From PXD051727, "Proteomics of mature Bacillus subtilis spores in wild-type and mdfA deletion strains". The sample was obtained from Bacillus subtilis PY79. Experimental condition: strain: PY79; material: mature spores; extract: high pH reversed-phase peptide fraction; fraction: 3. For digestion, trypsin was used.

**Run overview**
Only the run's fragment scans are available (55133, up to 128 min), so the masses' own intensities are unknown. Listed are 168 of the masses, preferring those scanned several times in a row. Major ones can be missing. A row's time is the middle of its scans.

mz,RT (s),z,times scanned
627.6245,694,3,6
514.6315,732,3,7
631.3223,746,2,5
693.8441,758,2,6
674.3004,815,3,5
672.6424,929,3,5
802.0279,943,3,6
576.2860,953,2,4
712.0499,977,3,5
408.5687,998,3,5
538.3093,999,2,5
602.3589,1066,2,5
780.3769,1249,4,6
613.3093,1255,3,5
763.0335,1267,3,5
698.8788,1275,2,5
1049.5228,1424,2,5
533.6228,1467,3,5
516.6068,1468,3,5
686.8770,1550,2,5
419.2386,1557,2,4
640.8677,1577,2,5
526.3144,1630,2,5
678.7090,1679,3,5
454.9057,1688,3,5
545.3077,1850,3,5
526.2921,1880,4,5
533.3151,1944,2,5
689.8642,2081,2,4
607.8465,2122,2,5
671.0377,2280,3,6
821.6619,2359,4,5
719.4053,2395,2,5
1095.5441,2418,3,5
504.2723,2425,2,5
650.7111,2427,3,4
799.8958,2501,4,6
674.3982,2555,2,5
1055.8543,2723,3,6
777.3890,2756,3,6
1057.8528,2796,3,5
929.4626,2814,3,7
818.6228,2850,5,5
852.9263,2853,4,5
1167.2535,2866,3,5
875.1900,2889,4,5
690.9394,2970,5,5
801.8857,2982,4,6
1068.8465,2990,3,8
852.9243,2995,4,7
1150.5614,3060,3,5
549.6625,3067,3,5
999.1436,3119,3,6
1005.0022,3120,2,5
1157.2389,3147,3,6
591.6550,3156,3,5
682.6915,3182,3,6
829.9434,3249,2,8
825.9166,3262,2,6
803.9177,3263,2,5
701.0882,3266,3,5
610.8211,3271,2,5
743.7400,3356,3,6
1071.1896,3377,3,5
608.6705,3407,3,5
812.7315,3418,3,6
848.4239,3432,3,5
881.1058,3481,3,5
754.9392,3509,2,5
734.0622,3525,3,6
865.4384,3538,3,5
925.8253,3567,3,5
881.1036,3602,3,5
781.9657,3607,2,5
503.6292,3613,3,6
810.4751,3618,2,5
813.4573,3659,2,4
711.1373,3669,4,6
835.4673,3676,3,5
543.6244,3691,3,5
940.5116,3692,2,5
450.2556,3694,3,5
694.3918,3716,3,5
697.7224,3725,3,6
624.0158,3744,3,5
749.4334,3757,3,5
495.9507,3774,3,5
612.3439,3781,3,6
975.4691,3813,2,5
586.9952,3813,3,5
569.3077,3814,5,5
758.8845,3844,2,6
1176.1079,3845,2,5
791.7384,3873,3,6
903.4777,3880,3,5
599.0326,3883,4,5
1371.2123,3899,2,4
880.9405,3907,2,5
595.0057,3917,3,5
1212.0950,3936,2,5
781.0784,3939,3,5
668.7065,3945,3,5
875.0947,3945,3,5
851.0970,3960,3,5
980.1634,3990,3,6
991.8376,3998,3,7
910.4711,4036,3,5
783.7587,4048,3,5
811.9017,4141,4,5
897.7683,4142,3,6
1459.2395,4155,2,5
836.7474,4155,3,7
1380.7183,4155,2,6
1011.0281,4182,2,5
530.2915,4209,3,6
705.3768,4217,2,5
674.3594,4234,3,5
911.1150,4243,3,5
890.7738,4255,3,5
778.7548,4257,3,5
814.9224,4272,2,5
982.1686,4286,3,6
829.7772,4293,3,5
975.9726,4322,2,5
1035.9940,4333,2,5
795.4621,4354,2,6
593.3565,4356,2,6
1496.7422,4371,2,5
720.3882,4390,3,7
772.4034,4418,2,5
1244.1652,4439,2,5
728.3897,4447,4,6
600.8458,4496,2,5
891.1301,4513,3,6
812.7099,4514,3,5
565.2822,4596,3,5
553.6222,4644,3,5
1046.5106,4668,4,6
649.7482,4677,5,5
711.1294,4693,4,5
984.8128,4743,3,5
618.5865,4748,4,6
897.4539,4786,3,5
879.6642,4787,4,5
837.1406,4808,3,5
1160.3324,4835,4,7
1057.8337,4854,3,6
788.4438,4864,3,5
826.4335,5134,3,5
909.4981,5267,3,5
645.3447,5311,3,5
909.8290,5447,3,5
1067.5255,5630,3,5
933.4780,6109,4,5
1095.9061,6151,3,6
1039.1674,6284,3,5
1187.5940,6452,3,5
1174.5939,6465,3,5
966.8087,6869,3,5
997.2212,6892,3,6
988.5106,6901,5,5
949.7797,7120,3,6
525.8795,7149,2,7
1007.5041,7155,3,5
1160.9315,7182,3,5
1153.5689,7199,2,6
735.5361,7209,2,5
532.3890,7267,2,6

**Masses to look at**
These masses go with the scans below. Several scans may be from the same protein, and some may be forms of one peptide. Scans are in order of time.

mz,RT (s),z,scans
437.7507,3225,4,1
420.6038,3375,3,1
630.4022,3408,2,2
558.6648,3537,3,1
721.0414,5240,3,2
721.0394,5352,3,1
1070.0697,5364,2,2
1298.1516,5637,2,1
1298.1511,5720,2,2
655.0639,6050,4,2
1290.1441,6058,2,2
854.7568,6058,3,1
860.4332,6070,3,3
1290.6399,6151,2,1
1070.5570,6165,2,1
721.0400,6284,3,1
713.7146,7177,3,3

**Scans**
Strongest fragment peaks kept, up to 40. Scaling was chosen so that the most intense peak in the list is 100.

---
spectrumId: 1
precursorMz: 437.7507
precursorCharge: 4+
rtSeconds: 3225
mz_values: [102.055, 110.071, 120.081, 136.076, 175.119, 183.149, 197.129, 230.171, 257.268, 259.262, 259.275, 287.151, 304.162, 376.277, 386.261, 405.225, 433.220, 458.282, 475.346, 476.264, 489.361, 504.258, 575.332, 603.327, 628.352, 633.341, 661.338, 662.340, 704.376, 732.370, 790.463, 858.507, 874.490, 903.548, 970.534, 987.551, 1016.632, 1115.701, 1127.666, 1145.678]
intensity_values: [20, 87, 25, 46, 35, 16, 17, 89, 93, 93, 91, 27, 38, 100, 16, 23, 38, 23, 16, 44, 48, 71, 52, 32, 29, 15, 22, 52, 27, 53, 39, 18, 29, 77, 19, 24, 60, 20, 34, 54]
Best match: FREAVEILK(tmt)EER
P(correct): 0.99
Other candidates: none
Interpreted peaks: 230.171 = tag ion | 903.548 = y5 | 504.258 = b4 | 1016.632 = y6 | 1145.678 = y7 | 732.370 = b6 | 575.332 = a5 | 476.264 = a4 | 790.463 = y4 | 433.220 = b3 | 304.162 = y2 | 175.119 = y1 | 1127.666 = y7-H2O | 603.327 = b5 | 287.151 = b2-NH3 | 704.376 = a6 | 120.081 = F immonium | 405.225 = a3 | 102.055 = E immonium

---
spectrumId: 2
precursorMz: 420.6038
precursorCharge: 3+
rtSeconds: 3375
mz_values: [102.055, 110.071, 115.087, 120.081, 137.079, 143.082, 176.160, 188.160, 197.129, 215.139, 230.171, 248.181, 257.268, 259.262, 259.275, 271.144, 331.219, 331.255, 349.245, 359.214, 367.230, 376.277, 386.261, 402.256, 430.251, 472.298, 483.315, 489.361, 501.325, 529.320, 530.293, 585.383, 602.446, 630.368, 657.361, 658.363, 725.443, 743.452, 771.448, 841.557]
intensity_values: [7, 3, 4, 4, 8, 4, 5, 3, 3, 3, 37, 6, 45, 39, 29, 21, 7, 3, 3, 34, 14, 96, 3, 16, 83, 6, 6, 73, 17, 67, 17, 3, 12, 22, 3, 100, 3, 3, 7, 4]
Best match: (tmt)-EAVEILK(tmt)
P(correct): 0.99
Other candidates: none
Interpreted peaks: 658.363 = b4 | 376.277 = y1 | 430.251 = b2 | 489.361 = y2 | 529.320 = b3 | 230.171 = tag ion | 359.214 = b1 | 630.368 = a4 | 501.325 = a3 | 402.256 = a2 | 602.446 = y3 | 102.055 = E immonium | 771.448 = b5 | 331.219 = a1 | 743.452 = a5

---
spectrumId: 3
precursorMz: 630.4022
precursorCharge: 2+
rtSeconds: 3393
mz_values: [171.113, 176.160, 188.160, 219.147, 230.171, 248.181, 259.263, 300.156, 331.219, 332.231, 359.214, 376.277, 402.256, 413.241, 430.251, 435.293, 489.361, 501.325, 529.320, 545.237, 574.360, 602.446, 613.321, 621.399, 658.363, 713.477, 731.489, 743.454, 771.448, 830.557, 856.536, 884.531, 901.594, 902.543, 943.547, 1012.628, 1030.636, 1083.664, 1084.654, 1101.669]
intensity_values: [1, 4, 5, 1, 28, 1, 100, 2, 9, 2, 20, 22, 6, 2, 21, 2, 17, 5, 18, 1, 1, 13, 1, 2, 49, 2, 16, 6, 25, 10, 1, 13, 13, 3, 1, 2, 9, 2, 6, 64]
Same neutral mass as scan 2, in a different charge state and at about the same time. Recurring here: that scan's b1, b2, b3, b4, b5, y1, y2 and y3.
Best match: (tmt)-EAVEILK(tmt)
P(correct): 0.99
Other candidates: none
Interpreted peaks: 658.363 = b4 | 230.171 = tag ion | 771.448 = b5 | 376.277 = y1 | 430.251 = b2 | 359.214 = b1 | 529.320 = b3 | 489.361 = y2 | 731.489 = y4 | 884.531 = b6 | 602.446 = y3 | 901.594 = y6 | 830.557 = y5 | 331.219 = a1 | 743.454 = a5 | 402.256 = a2 | 501.325 = a3 | 300.156 = AVE internal | 621.399 = prec-H2O 2+ | 713.477 = y4-H2O | 413.241 = AVEI internal | 856.536 = a6 | 171.113 = AV internal

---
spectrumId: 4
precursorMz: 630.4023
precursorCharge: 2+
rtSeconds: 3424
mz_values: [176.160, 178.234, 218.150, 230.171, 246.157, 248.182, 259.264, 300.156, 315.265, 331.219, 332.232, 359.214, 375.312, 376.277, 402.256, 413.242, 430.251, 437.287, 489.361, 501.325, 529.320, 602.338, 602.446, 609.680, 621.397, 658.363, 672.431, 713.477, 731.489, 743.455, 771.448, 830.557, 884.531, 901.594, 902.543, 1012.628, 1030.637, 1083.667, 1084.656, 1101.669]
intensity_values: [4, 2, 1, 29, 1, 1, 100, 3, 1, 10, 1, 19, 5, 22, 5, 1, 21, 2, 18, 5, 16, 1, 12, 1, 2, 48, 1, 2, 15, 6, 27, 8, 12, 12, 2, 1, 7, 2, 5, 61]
Same precursor as scan 3. Shared peaks include that scan's b5, b6, y1, y2, y3, y4, y5 and y6.
Best match: (tmt)-EAVEILK(tmt)
P(correct): 0.99
Other candidates: none
Interpreted peaks: 658.363 = b4 | 230.171 = tag ion | 771.448 = b5 | 376.277 = y1 | 430.251 = b2 | 359.214 = b1 | 489.361 = y2 | 529.320 = b3 | 731.489 = y4 | 884.531 = b6 | 602.446 = y3 | 901.594 = y6 | 331.219 = a1 | 830.557 = y5 | 743.455 = a5 | 402.256 = a2 | 501.325 = a3 | 300.156 = AVE internal | 713.477 = y4-H2O | 621.397 = prec-H2O 2+ | 413.242 = AVEI internal

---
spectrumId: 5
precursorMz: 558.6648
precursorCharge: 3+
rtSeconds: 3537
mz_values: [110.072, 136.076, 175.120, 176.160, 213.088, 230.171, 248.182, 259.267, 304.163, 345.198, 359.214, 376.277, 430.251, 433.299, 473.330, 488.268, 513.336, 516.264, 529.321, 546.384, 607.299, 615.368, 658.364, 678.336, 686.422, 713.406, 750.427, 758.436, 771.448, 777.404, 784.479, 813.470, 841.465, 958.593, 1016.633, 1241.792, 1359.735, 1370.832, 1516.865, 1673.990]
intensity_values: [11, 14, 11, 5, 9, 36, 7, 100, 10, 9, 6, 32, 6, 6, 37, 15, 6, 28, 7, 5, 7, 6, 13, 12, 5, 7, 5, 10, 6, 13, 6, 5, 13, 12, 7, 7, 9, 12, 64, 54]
Against scan 1, the neutral mass is about 74.00 Da lighter. Recurring here: that scan's y1, y2 and y6. Moved by the same mass: scan 1's b3 to 359.214 (b1 here), b4 to 430.251 (b2 here), b5 to 529.321 (b3 here), b6 to 658.364 (b4 here).
Best match: (tmt)-EAVEILK(tmt)EER
P(correct): 0.90
Other candidates: none
Interpreted peaks: 1673.990 = prec | 230.171 = tag ion | 658.364 = b4 | 1370.832 = b8 | 175.120 = y1 | 304.163 = y2 | 1241.792 = b7 | 529.321 = b3 | 1016.633 = y6 | 771.448 = b5 | 359.214 = b1 | 430.251 = b2
Probable co-eluting peptide: (tmt)-TM(ox)EAVLPDVPK(tmt) [z=3] - 376.277 = y1 | 473.330 = y2 | 607.299 = b3 | 678.336 = b4 | 777.404 = b5 | 784.479 = y5

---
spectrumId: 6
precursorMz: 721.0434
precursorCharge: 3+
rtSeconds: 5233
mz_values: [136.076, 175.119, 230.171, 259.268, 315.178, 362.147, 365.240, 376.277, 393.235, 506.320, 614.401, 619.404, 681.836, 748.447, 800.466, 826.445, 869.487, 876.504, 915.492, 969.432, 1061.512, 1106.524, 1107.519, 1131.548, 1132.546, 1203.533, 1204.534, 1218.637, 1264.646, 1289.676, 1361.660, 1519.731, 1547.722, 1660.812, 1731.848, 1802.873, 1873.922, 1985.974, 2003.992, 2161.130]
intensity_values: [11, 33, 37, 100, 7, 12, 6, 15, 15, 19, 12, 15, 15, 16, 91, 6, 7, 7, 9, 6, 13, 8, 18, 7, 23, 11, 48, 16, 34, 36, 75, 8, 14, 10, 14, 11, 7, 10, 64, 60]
Best match: unknown

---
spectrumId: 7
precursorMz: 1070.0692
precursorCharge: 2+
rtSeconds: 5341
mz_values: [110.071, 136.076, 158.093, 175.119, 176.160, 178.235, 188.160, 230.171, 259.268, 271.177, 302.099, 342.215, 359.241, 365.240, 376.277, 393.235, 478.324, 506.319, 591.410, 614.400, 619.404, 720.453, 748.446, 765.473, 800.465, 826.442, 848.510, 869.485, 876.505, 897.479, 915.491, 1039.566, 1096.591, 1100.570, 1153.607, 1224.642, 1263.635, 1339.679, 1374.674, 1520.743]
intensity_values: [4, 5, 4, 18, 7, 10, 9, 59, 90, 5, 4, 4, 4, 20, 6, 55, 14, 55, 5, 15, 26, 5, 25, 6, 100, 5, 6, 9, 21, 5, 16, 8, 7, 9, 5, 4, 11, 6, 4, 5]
Best match: (tmt)-YLIEQYGGADGELAAALR
P(correct): 0.99
Other candidates: none
Interpreted peaks: 800.465 = y8 | 230.171 = tag ion | 393.235 = b1 | 506.319 = b2 | 619.404 = b3 | 748.446 = b4 | 876.505 = b5 | 365.240 = a1 | 175.119 = y1 | 915.491 = y9 | 614.400 = y6 | 478.324 = a2 | 1263.635 = y13 | 1100.570 = y12 | 1039.566 = b6 | 1096.591 = b7 | 1339.679 = b10 | 848.510 = a5 | 136.076 = Y immonium | 1153.607 = b8 | 720.453 = a4 | 591.410 = a3 | 271.177 = y2-NH3 | 897.479 = y9-H2O | 1520.743 = y15 | 1224.642 = b9 | 1374.674 = y14-NH3 | 302.099 = DGE internal | 158.093 = y1-NH3 | 342.215 = y3-NH3 | 359.241 = y3

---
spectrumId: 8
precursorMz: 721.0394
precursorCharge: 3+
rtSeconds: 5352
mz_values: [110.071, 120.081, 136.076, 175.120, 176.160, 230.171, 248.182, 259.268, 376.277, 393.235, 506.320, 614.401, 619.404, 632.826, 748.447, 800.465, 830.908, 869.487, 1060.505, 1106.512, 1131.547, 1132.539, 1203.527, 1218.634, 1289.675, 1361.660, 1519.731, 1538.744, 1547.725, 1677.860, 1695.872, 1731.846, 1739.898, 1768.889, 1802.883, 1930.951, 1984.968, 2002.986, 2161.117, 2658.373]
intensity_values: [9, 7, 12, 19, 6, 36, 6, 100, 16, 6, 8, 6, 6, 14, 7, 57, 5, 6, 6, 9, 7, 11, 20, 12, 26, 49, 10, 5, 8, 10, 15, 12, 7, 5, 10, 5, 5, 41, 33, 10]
Best match: (tmt)-YLIEQYGGADGELAAALR with a sodium ion in place of a proton (+21.982 Da); the site is not settled
P(correct): 0.40
Other candidates: none
Interpreted peaks: 800.465 = y8 | 1361.660 = b10 | 230.171 = tag ion | 2161.117 = prec | 175.120 = y1 | 1731.846 = b14 | 136.076 = Y immonium | 1519.731 = a12 | 1802.883 = b15 | 506.320 = b2 | 1547.725 = b12 | 393.235 = b1 | 614.401 = y6 | 619.404 = b3 | 1768.889 = y17

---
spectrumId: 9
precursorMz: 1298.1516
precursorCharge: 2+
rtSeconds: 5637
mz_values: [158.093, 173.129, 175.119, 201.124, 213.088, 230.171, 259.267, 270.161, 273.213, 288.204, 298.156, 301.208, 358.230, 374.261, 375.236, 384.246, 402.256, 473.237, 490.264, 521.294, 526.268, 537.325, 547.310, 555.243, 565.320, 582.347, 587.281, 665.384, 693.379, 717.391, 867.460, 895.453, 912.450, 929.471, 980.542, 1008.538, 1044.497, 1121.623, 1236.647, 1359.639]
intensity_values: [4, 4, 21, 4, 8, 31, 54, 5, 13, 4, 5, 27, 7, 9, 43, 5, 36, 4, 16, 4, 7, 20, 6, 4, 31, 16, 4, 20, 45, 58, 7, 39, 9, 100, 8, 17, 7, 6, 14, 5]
Best match: (tmt)-ATYQW(ox)LIDISDDPDLNDSLR
P(correct): 0.90
Other candidates: none
Interpreted peaks: 929.471 = y8 | 717.391 = y6 | 693.379 = b4 | 375.236 = y3 | 895.453 = b5 | 402.256 = b2 | 230.171 = tag ion | 565.320 = b3 | 301.208 = b1 | 175.119 = y1 | 665.384 = a4 | 537.325 = a3 | 1008.538 = b6 | 490.264 = y4 | 1236.647 = b8 | 273.213 = a1 | 912.450 = y8-NH3 | 374.261 = a2 | 980.542 = a6 | 213.088 = DP internal | 867.460 = a5 | 1044.497 = y9 | 547.310 = b3-H2O | 1121.623 = b7 | 1359.639 = y12 | 384.246 = b2-H2O | 173.129 = IS-CO internal | 201.124 = IS internal | 587.281 = y5-NH3 | 288.204 = y2 | 555.243 = PDLND internal | 158.093 = y1-NH3 | 473.237 = y4-NH3

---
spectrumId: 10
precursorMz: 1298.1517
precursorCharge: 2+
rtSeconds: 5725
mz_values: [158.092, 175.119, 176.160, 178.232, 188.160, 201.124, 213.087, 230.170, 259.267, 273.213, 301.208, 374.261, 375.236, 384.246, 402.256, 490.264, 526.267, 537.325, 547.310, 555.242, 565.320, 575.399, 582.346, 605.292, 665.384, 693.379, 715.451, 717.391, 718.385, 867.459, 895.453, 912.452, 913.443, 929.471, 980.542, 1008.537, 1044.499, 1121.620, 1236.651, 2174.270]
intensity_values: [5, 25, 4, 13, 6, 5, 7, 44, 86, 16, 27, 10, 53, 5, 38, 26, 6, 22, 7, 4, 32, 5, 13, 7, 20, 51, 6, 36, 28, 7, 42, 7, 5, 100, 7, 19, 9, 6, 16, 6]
The same precursor as scan 9. Shared peaks include scan 9's b7, b8, y1, y3, y4, y6, y8 and y9.
Best match: (tmt)-ATYQW(ox)LIDISDDPDLNDSLR
P(correct): 0.90
Other candidates: none
Interpreted peaks: 929.471 = y8 | 375.236 = y3 | 693.379 = b4 | 230.170 = tag ion | 895.453 = b5 | 402.256 = b2 | 717.391 = y6 | 565.320 = b3 | 301.208 = b1 | 490.264 = y4 | 175.119 = y1 | 537.325 = a3 | 665.384 = a4 | 1008.537 = b6 | 1236.651 = b8 | 273.213 = a1 | 374.261 = a2 | 1044.499 = y9 | 980.542 = a6 | 547.310 = b3-H2O | 867.459 = a5 | 912.452 = y8-NH3 | 213.087 = DP internal | 1121.620 = b7 | 384.246 = b2-H2O | 201.124 = IS internal | 158.092 = y1-NH3 | 555.242 = PDLND internal

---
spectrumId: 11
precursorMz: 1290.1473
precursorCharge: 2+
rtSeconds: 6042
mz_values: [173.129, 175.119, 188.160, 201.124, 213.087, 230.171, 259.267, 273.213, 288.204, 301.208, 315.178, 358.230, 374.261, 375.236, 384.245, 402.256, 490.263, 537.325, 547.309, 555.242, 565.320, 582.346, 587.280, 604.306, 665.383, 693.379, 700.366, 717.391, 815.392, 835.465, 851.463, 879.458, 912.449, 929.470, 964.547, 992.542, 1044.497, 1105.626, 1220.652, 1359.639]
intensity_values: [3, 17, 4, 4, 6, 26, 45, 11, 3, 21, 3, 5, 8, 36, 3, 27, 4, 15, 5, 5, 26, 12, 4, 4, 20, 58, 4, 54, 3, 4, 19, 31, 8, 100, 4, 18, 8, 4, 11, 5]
Relative to scan 9, this peptide measures about 16.01 Da lighter. Recurring here: scan 9's y1, y2, y3, y4, y6, y8, y9 and y12. Shifted by that mass: scan 9's b5 to 879.458, b6 to 992.542, b7 to 1105.626, b8 to 1220.652.
Best match: (tmt)-ATYQWLIDISDDPDLNDSLR
P(correct): 0.99
Other candidates: none
Interpreted peaks: 929.470 = y8 | 693.379 = b4 | 717.391 = y6 | 375.236 = y3 | 879.458 = b5 | 402.256 = b2 | 230.171 = tag ion | 565.320 = b3 | 301.208 = b1 | 665.383 = a4 | 851.463 = a5 | 992.542 = b6 | 175.119 = y1 | 537.325 = a3 | 1220.652 = b8 | 273.213 = a1 | 374.261 = a2 | 1044.497 = y9 | 912.449 = y8-NH3 | 213.087 = DP internal | 555.242 = PDLND internal | 547.309 = b3-H2O | 1359.639 = y12 | 964.547 = a6 | 1105.626 = b7 | 587.280 = y5-NH3 | 490.263 = y4 | 201.124 = IS internal | 700.366 = y6-NH3 | 604.306 = y5 | 815.392 = y7-NH3 | 173.129 = IS-CO internal | 384.245 = b2-H2O | 288.204 = y2

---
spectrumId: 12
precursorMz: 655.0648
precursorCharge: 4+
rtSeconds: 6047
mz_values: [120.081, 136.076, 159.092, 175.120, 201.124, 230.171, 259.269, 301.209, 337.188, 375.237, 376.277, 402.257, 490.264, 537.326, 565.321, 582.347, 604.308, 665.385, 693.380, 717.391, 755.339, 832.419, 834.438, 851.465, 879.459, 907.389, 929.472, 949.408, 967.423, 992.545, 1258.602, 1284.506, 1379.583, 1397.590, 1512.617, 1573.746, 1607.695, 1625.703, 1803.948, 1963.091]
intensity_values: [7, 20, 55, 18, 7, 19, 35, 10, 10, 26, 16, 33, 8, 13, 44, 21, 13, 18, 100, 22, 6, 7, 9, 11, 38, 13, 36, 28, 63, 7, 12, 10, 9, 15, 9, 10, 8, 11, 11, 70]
Against scan 11, the neutral mass is about 37.95 Da heavier. Recurring here: scan 11's b5, b6, y1, y3, y4, y5, y6 and y8. Moved by the same mass: that scan's y12 to 1397.590.
Best match: (tmt)-ATYQWLIDISDDPDLNDSLR with a potassium ion in place of a proton (+37.956 Da); the site is not settled
P(correct): 0.90
Other candidates: none
Interpreted peaks: 693.380 = b4 | 159.092 = W immonium | 565.321 = b3 | 879.459 = b5 | 929.472 = y8 | 402.257 = b2 | 375.237 = y3 | 717.391 = y6 | 136.076 = Y immonium | 230.171 = tag ion | 665.385 = a4 | 175.120 = y1 | 1397.590 = y12 | 604.308 = y5 | 537.326 = a3 | 851.465 = a5 | 1625.703 = y14 | 1284.506 = y11 | 301.209 = b1 | 1379.583 = y12-H2O | 1512.617 = y13 | 1607.695 = y14-H2O | 490.264 = y4 | 992.545 = b6 | 832.419 = y7 | 201.124 = IS internal

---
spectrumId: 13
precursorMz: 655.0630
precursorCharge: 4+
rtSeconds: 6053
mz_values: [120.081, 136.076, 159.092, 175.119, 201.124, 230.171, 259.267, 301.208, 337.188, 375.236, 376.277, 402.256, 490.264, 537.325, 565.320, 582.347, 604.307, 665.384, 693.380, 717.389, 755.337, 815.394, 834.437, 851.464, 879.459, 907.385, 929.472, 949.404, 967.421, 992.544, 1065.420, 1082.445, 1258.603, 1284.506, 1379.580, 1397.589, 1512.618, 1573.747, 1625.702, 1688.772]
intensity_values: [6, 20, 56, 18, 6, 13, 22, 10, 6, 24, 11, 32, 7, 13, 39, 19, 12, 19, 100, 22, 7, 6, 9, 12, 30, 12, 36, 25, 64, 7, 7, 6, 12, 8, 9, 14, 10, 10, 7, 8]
Relative to scan 11, the neutral mass is about 37.94 Da heavier. Recurring here: scan 11's b5, b6, y1, y3, y4, y5, y6 and y8. Shifted by that mass: that scan's y12 to 1397.589.
Best match: (tmt)-ATYQWLIDISDDPDLNDSLR with a calcium ion in place of two protons (+37.947 Da); the site is not settled
P(correct): 0.90
Other candidates: none
Interpreted peaks: 693.380 = b4 | 159.092 = W immonium | 565.320 = b3 | 929.472 = y8 | 402.256 = b2 | 879.459 = b5 | 375.236 = y3 | 717.389 = y6 | 136.076 = Y immonium | 665.384 = a4 | 175.119 = y1 | 1397.589 = y12 | 537.325 = a3 | 230.171 = tag ion | 851.464 = a5 | 604.307 = y5 | 301.208 = b1 | 1512.618 = y13 | 1573.747 = b11 | 1379.580 = y12-H2O | 1688.772 = b12 | 1284.506 = y11 | 1625.702 = y14 | 992.544 = b6 | 490.264 = y4 | 815.394 = y7-NH3 | 201.124 = IS internal

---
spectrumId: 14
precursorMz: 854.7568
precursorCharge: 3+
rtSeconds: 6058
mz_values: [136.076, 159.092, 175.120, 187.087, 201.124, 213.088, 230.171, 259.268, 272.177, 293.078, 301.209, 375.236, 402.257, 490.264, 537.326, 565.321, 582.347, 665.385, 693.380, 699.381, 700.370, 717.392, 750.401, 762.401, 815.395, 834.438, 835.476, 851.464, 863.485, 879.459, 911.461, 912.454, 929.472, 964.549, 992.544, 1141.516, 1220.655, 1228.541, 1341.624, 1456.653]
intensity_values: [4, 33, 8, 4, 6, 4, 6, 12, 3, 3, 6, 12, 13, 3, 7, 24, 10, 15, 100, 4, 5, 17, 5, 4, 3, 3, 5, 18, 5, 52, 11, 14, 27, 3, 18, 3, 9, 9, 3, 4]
Best match: no confident match

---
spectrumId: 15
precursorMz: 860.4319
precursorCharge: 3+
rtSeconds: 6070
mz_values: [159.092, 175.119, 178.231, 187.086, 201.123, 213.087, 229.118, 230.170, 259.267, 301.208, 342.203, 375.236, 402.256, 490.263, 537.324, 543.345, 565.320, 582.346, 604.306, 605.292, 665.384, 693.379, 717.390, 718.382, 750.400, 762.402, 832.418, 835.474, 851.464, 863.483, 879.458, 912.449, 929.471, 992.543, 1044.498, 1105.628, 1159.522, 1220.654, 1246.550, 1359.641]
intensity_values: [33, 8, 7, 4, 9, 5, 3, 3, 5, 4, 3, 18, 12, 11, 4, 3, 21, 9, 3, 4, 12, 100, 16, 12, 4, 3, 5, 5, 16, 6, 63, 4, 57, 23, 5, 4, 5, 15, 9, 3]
Same neutral mass as scan 11, in a different charge state and at about the same time. The peaks in common include scan 11's y1, y3, y4, y5, y6, y8, y9 and y12.
Best match: (tmt)-ATYQWLIDISDDPDLNDSLR
P(correct): 0.99
Other candidates: none
Interpreted peaks: 693.379 = b4 | 879.458 = b5 | 929.471 = y8 | 159.092 = W immonium | 992.543 = b6 | 565.320 = b3 | 375.236 = y3 | 717.390 = y6 | 851.464 = a5 | 1220.654 = b8 | 665.384 = a4 | 402.256 = b2 | 490.263 = y4 | 201.123 = IS internal | 1246.550 = y11 | 175.119 = y1 | 832.418 = y7 | 1044.498 = y9 | 213.087 = DP internal | 1159.522 = y10 | 537.324 = a3 | 301.208 = b1 | 912.449 = y8-NH3 | 1105.628 = b7 | 229.118 = ID internal | 604.306 = y5 | 230.170 = tag ion | 342.203 = LID internal | 1359.641 = y12

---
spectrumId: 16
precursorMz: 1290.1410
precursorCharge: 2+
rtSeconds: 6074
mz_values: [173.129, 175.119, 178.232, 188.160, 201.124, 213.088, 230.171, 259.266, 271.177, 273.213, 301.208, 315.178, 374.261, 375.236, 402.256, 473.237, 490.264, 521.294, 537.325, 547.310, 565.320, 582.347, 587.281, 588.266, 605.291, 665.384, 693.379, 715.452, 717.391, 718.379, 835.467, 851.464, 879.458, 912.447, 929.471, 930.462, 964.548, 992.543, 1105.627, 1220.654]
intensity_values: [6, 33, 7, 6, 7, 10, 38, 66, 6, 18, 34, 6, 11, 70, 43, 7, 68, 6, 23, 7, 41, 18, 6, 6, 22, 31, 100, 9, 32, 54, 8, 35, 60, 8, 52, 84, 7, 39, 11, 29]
The same neutral mass as scan 15, in a different charge state and at about the same time. The peaks in common include scan 15's b6, b7, b8, y1, y3, y4, y6 and y8.
Best match: (tmt)-ATYQWLIDISDDPDLNDSLR
P(correct): 0.99
Other candidates: none
Interpreted peaks: 693.379 = b4 | 375.236 = y3 | 490.264 = y4 | 879.458 = b5 | 929.471 = y8 | 402.256 = b2 | 565.320 = b3 | 992.543 = b6 | 230.171 = tag ion | 851.464 = a5 | 301.208 = b1 | 175.119 = y1 | 717.391 = y6 | 665.384 = a4 | 1220.654 = b8 | 537.325 = a3 | 273.213 = a1 | 1105.627 = b7 | 374.261 = a2 | 213.088 = DP internal | 912.447 = y8-NH3 | 547.310 = b3-H2O | 473.237 = y4-NH3 | 964.548 = a6 | 201.124 = IS internal | 173.129 = IS-CO internal | 271.177 = y2-NH3 | 587.281 = y5-NH3

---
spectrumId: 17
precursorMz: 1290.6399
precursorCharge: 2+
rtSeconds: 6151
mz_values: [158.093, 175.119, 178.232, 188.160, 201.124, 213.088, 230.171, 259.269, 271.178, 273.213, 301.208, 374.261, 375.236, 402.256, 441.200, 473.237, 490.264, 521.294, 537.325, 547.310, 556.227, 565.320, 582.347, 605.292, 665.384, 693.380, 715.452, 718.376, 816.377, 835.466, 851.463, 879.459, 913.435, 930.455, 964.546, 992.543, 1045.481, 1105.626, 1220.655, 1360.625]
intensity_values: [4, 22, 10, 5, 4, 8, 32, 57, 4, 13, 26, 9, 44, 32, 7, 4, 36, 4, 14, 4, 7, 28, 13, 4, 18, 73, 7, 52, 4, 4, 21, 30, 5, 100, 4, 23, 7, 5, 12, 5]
Compared with scan 11, this peptide measures about 0.99 Da heavier. Recurring here: scan 11's b4, b5, b6, b7, b8, y1, y3 and y4. Shifted by that mass: that scan's y5 to 605.292, y6 to 718.376, y8 to 930.455, y9 to 1045.481, y12 to 1360.625.
Best match: (tmt)-ATYQWLIDISDDPDLN(deam)DSLR
P(correct): 0.99
Other candidates: none
Interpreted peaks: 930.455 = y8 | 693.380 = b4 | 718.376 = y6 | 375.236 = y3 | 490.264 = y4 | 402.256 = b2 | 230.171 = tag ion | 879.459 = b5 | 565.320 = b3 | 301.208 = b1 | 992.543 = b6 | 175.119 = y1 | 851.463 = a5 | 665.384 = a4 | 537.325 = a3 | 273.213 = a1 | 1220.655 = b8 | 374.261 = a2 | 213.088 = DP internal | 1045.481 = y9 | 441.200 = DPDL internal | 556.227 = PDLN(deam)D internal | 913.435 = y8-NH3 | 1105.626 = b7 | 1360.625 = y12 | 158.093 = y1-NH3 | 605.292 = y5 | 201.124 = IS internal | 547.310 = b3-H2O | 816.377 = y7-NH3 | 271.178 = y2-NH3 | 964.546 = a6 | 473.237 = y4-NH3

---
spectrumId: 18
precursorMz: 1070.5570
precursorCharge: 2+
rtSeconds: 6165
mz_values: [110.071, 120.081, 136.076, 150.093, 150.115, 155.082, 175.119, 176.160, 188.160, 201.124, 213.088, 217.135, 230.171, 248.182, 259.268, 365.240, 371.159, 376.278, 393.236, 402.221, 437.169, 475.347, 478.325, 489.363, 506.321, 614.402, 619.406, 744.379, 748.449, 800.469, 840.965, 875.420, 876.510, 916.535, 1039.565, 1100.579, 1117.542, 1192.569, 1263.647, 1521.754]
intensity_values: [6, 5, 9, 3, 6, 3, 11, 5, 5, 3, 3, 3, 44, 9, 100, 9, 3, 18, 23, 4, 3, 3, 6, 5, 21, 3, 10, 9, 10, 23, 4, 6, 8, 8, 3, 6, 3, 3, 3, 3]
Best match: (tmt)-YLIEQYGGADGELAAALR isolated at M+1
P(correct): 0.90
Other candidates: none
Interpreted peaks: 230.171 = tag ion | 800.469 = y8 | 393.236 = b1 | 506.321 = b2 | 175.119 = y1 | 748.449 = b4 | 619.406 = b3 | 365.240 = a1 | 136.076 = Y immonium | 876.510 = b5 | 478.325 = a2 | 1100.579 = y12 | 614.402 = y6 | 1263.647 = y13 | 1039.565 = b6

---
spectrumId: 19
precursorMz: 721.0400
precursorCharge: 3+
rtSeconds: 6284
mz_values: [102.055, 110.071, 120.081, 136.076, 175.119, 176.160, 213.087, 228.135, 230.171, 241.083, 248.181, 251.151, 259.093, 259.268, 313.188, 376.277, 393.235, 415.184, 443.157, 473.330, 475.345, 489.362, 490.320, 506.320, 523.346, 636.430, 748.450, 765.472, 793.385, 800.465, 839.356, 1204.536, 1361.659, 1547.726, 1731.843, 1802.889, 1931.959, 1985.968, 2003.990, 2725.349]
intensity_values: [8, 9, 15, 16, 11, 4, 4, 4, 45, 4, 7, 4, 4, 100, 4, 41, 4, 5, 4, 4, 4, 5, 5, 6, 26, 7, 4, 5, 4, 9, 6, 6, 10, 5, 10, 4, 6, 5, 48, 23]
Best match: (tmt)-YLIEQYGGADGELAAALR plus a sodium ion in place of a proton (+21.982 Da), site not determined
P(correct): 0.40
Other candidates: none
Interpreted peaks: 230.171 = tag ion | 136.076 = Y immonium | 175.119 = y1 | 1731.843 = b14 | 1361.659 = b10 | 800.465 = y8 | 102.055 = E immonium | 506.320 = b2 | 1547.726 = b12 | 393.235 = b1 | 1802.889 = b15 | 748.450 = b4

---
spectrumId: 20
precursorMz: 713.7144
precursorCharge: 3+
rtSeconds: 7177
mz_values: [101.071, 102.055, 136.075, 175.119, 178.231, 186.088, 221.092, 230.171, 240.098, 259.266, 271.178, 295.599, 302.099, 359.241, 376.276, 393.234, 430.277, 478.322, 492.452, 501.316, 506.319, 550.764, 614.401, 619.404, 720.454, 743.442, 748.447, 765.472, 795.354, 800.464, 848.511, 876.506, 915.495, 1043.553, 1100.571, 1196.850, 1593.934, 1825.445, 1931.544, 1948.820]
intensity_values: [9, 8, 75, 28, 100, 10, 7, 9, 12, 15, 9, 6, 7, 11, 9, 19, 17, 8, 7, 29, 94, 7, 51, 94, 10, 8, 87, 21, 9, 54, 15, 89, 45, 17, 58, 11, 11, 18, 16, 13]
The same neutral mass as scan 7, in a different charge state, but 31 min later. Shared peaks include that scan's b4, b5, y1, y3, y6, y8, y9 and y12.
Best match: (tmt)-YLIEQYGGADGELAAALR
P(correct): 0.99
Other candidates: none
Interpreted peaks: 506.319 = b2 | 619.404 = b3 | 876.506 = b5 | 748.447 = b4 | 136.075 = Y immonium | 1100.571 = y12 | 800.464 = y8 | 614.401 = y6 | 915.495 = y9 | 501.316 = y5 | 175.119 = y1 | 393.234 = b1 | 1043.553 = y11 | 430.277 = y4 | 848.511 = a5 | 359.241 = y3 | 720.454 = a4 | 186.088 = GGA internal | 230.171 = tag ion | 271.178 = y2-NH3 | 101.071 = Q immonium | 743.442 = y7 | 478.322 = a2 | 102.055 = E immonium | 302.099 = DGE internal | 221.092 = YG internal

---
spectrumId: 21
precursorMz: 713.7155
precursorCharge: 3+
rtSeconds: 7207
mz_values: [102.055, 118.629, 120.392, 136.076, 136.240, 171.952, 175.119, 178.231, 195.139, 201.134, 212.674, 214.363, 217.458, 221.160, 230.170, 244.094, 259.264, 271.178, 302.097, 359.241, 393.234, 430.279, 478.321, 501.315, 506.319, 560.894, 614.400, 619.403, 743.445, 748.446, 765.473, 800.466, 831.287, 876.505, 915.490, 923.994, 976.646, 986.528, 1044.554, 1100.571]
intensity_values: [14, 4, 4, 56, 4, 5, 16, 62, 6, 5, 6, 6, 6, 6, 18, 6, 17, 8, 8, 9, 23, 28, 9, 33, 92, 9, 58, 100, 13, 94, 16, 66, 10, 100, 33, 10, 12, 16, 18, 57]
The same neutral mass as scan 7, at another charge, but 31 min later. The peaks in common include that scan's b4, b5, y1, y3, y6, y8, y9 and y12.
Best match: (tmt)-YLIEQYGGADGELAAALR
P(correct): 0.99
Other candidates: none
Interpreted peaks: 619.403 = b3 | 876.505 = b5 | 748.446 = b4 | 506.319 = b2 | 800.466 = y8 | 614.400 = y6 | 1100.571 = y12 | 136.076 = Y immonium | 915.490 = y9 | 501.315 = y5 | 430.279 = y4 | 393.234 = b1 | 230.170 = tag ion | 175.119 = y1 | 986.528 = y10 | 102.055 = E immonium | 743.445 = y7 | 359.241 = y3 | 478.321 = a2 | 302.097 = DGE internal | 271.178 = y2-NH3 | 244.094 = GAD internal

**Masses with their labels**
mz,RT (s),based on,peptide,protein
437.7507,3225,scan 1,FREAVEILK(tmt)EER,cotJC
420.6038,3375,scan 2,(tmt)-EAVEILK(tmt),cotJC
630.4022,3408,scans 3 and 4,(tmt)-EAVEILK(tmt),cotJC
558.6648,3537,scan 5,(tmt)-EAVEILK(tmt)EER,cotJC
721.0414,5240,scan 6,unknown,-
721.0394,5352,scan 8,(tmt)-YLIEQYGGADGELAAALR + a sodium ion in place of a proton (+21.982 Da) (site open) (only a guess),"cotJC, if the peptide is right"
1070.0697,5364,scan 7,(tmt)-YLIEQYGGADGELAAALR,cotJC
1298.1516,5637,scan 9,(tmt)-ATYQW(ox)LIDISDDPDLNDSLR,cotJC
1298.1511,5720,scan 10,(tmt)-ATYQW(ox)LIDISDDPDLNDSLR,cotJC
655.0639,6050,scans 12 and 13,"(tmt)-ATYQWLIDISDDPDLNDSLR plus a calcium ion in place of two protons (+37.947 Da), site not determined",cotJC
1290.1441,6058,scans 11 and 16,(tmt)-ATYQWLIDISDDPDLNDSLR,cotJC
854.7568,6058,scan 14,unknown,-
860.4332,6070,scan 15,(tmt)-ATYQWLIDISDDPDLNDSLR,cotJC
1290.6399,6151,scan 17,(tmt)-ATYQWLIDISDDPDLN(deam)DSLR,cotJC
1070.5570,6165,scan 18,(tmt)-YLIEQYGGADGELAAALR isolated at M+1,cotJC
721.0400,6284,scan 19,(tmt)-YLIEQYGGADGELAAALR with a sodium ion in place of a proton (+21.982 Da) (unlocalised) (only a guess),"cotJC, if the peptide is right"
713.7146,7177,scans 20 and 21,(tmt)-YLIEQYGGADGELAAALR,cotJC

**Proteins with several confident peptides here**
- Scans 1, 2, 3, 4, 5, 7, 9, 10, 11, 12, 13, 15, 16, 17, 18, 20 and 21: 5 peptides of Protein CotJC (cotJC, Q45538). These scans cover residues 24-41, 140-159 and 172-183 of its 189 residues. Scans 8 and 19 may belong here too.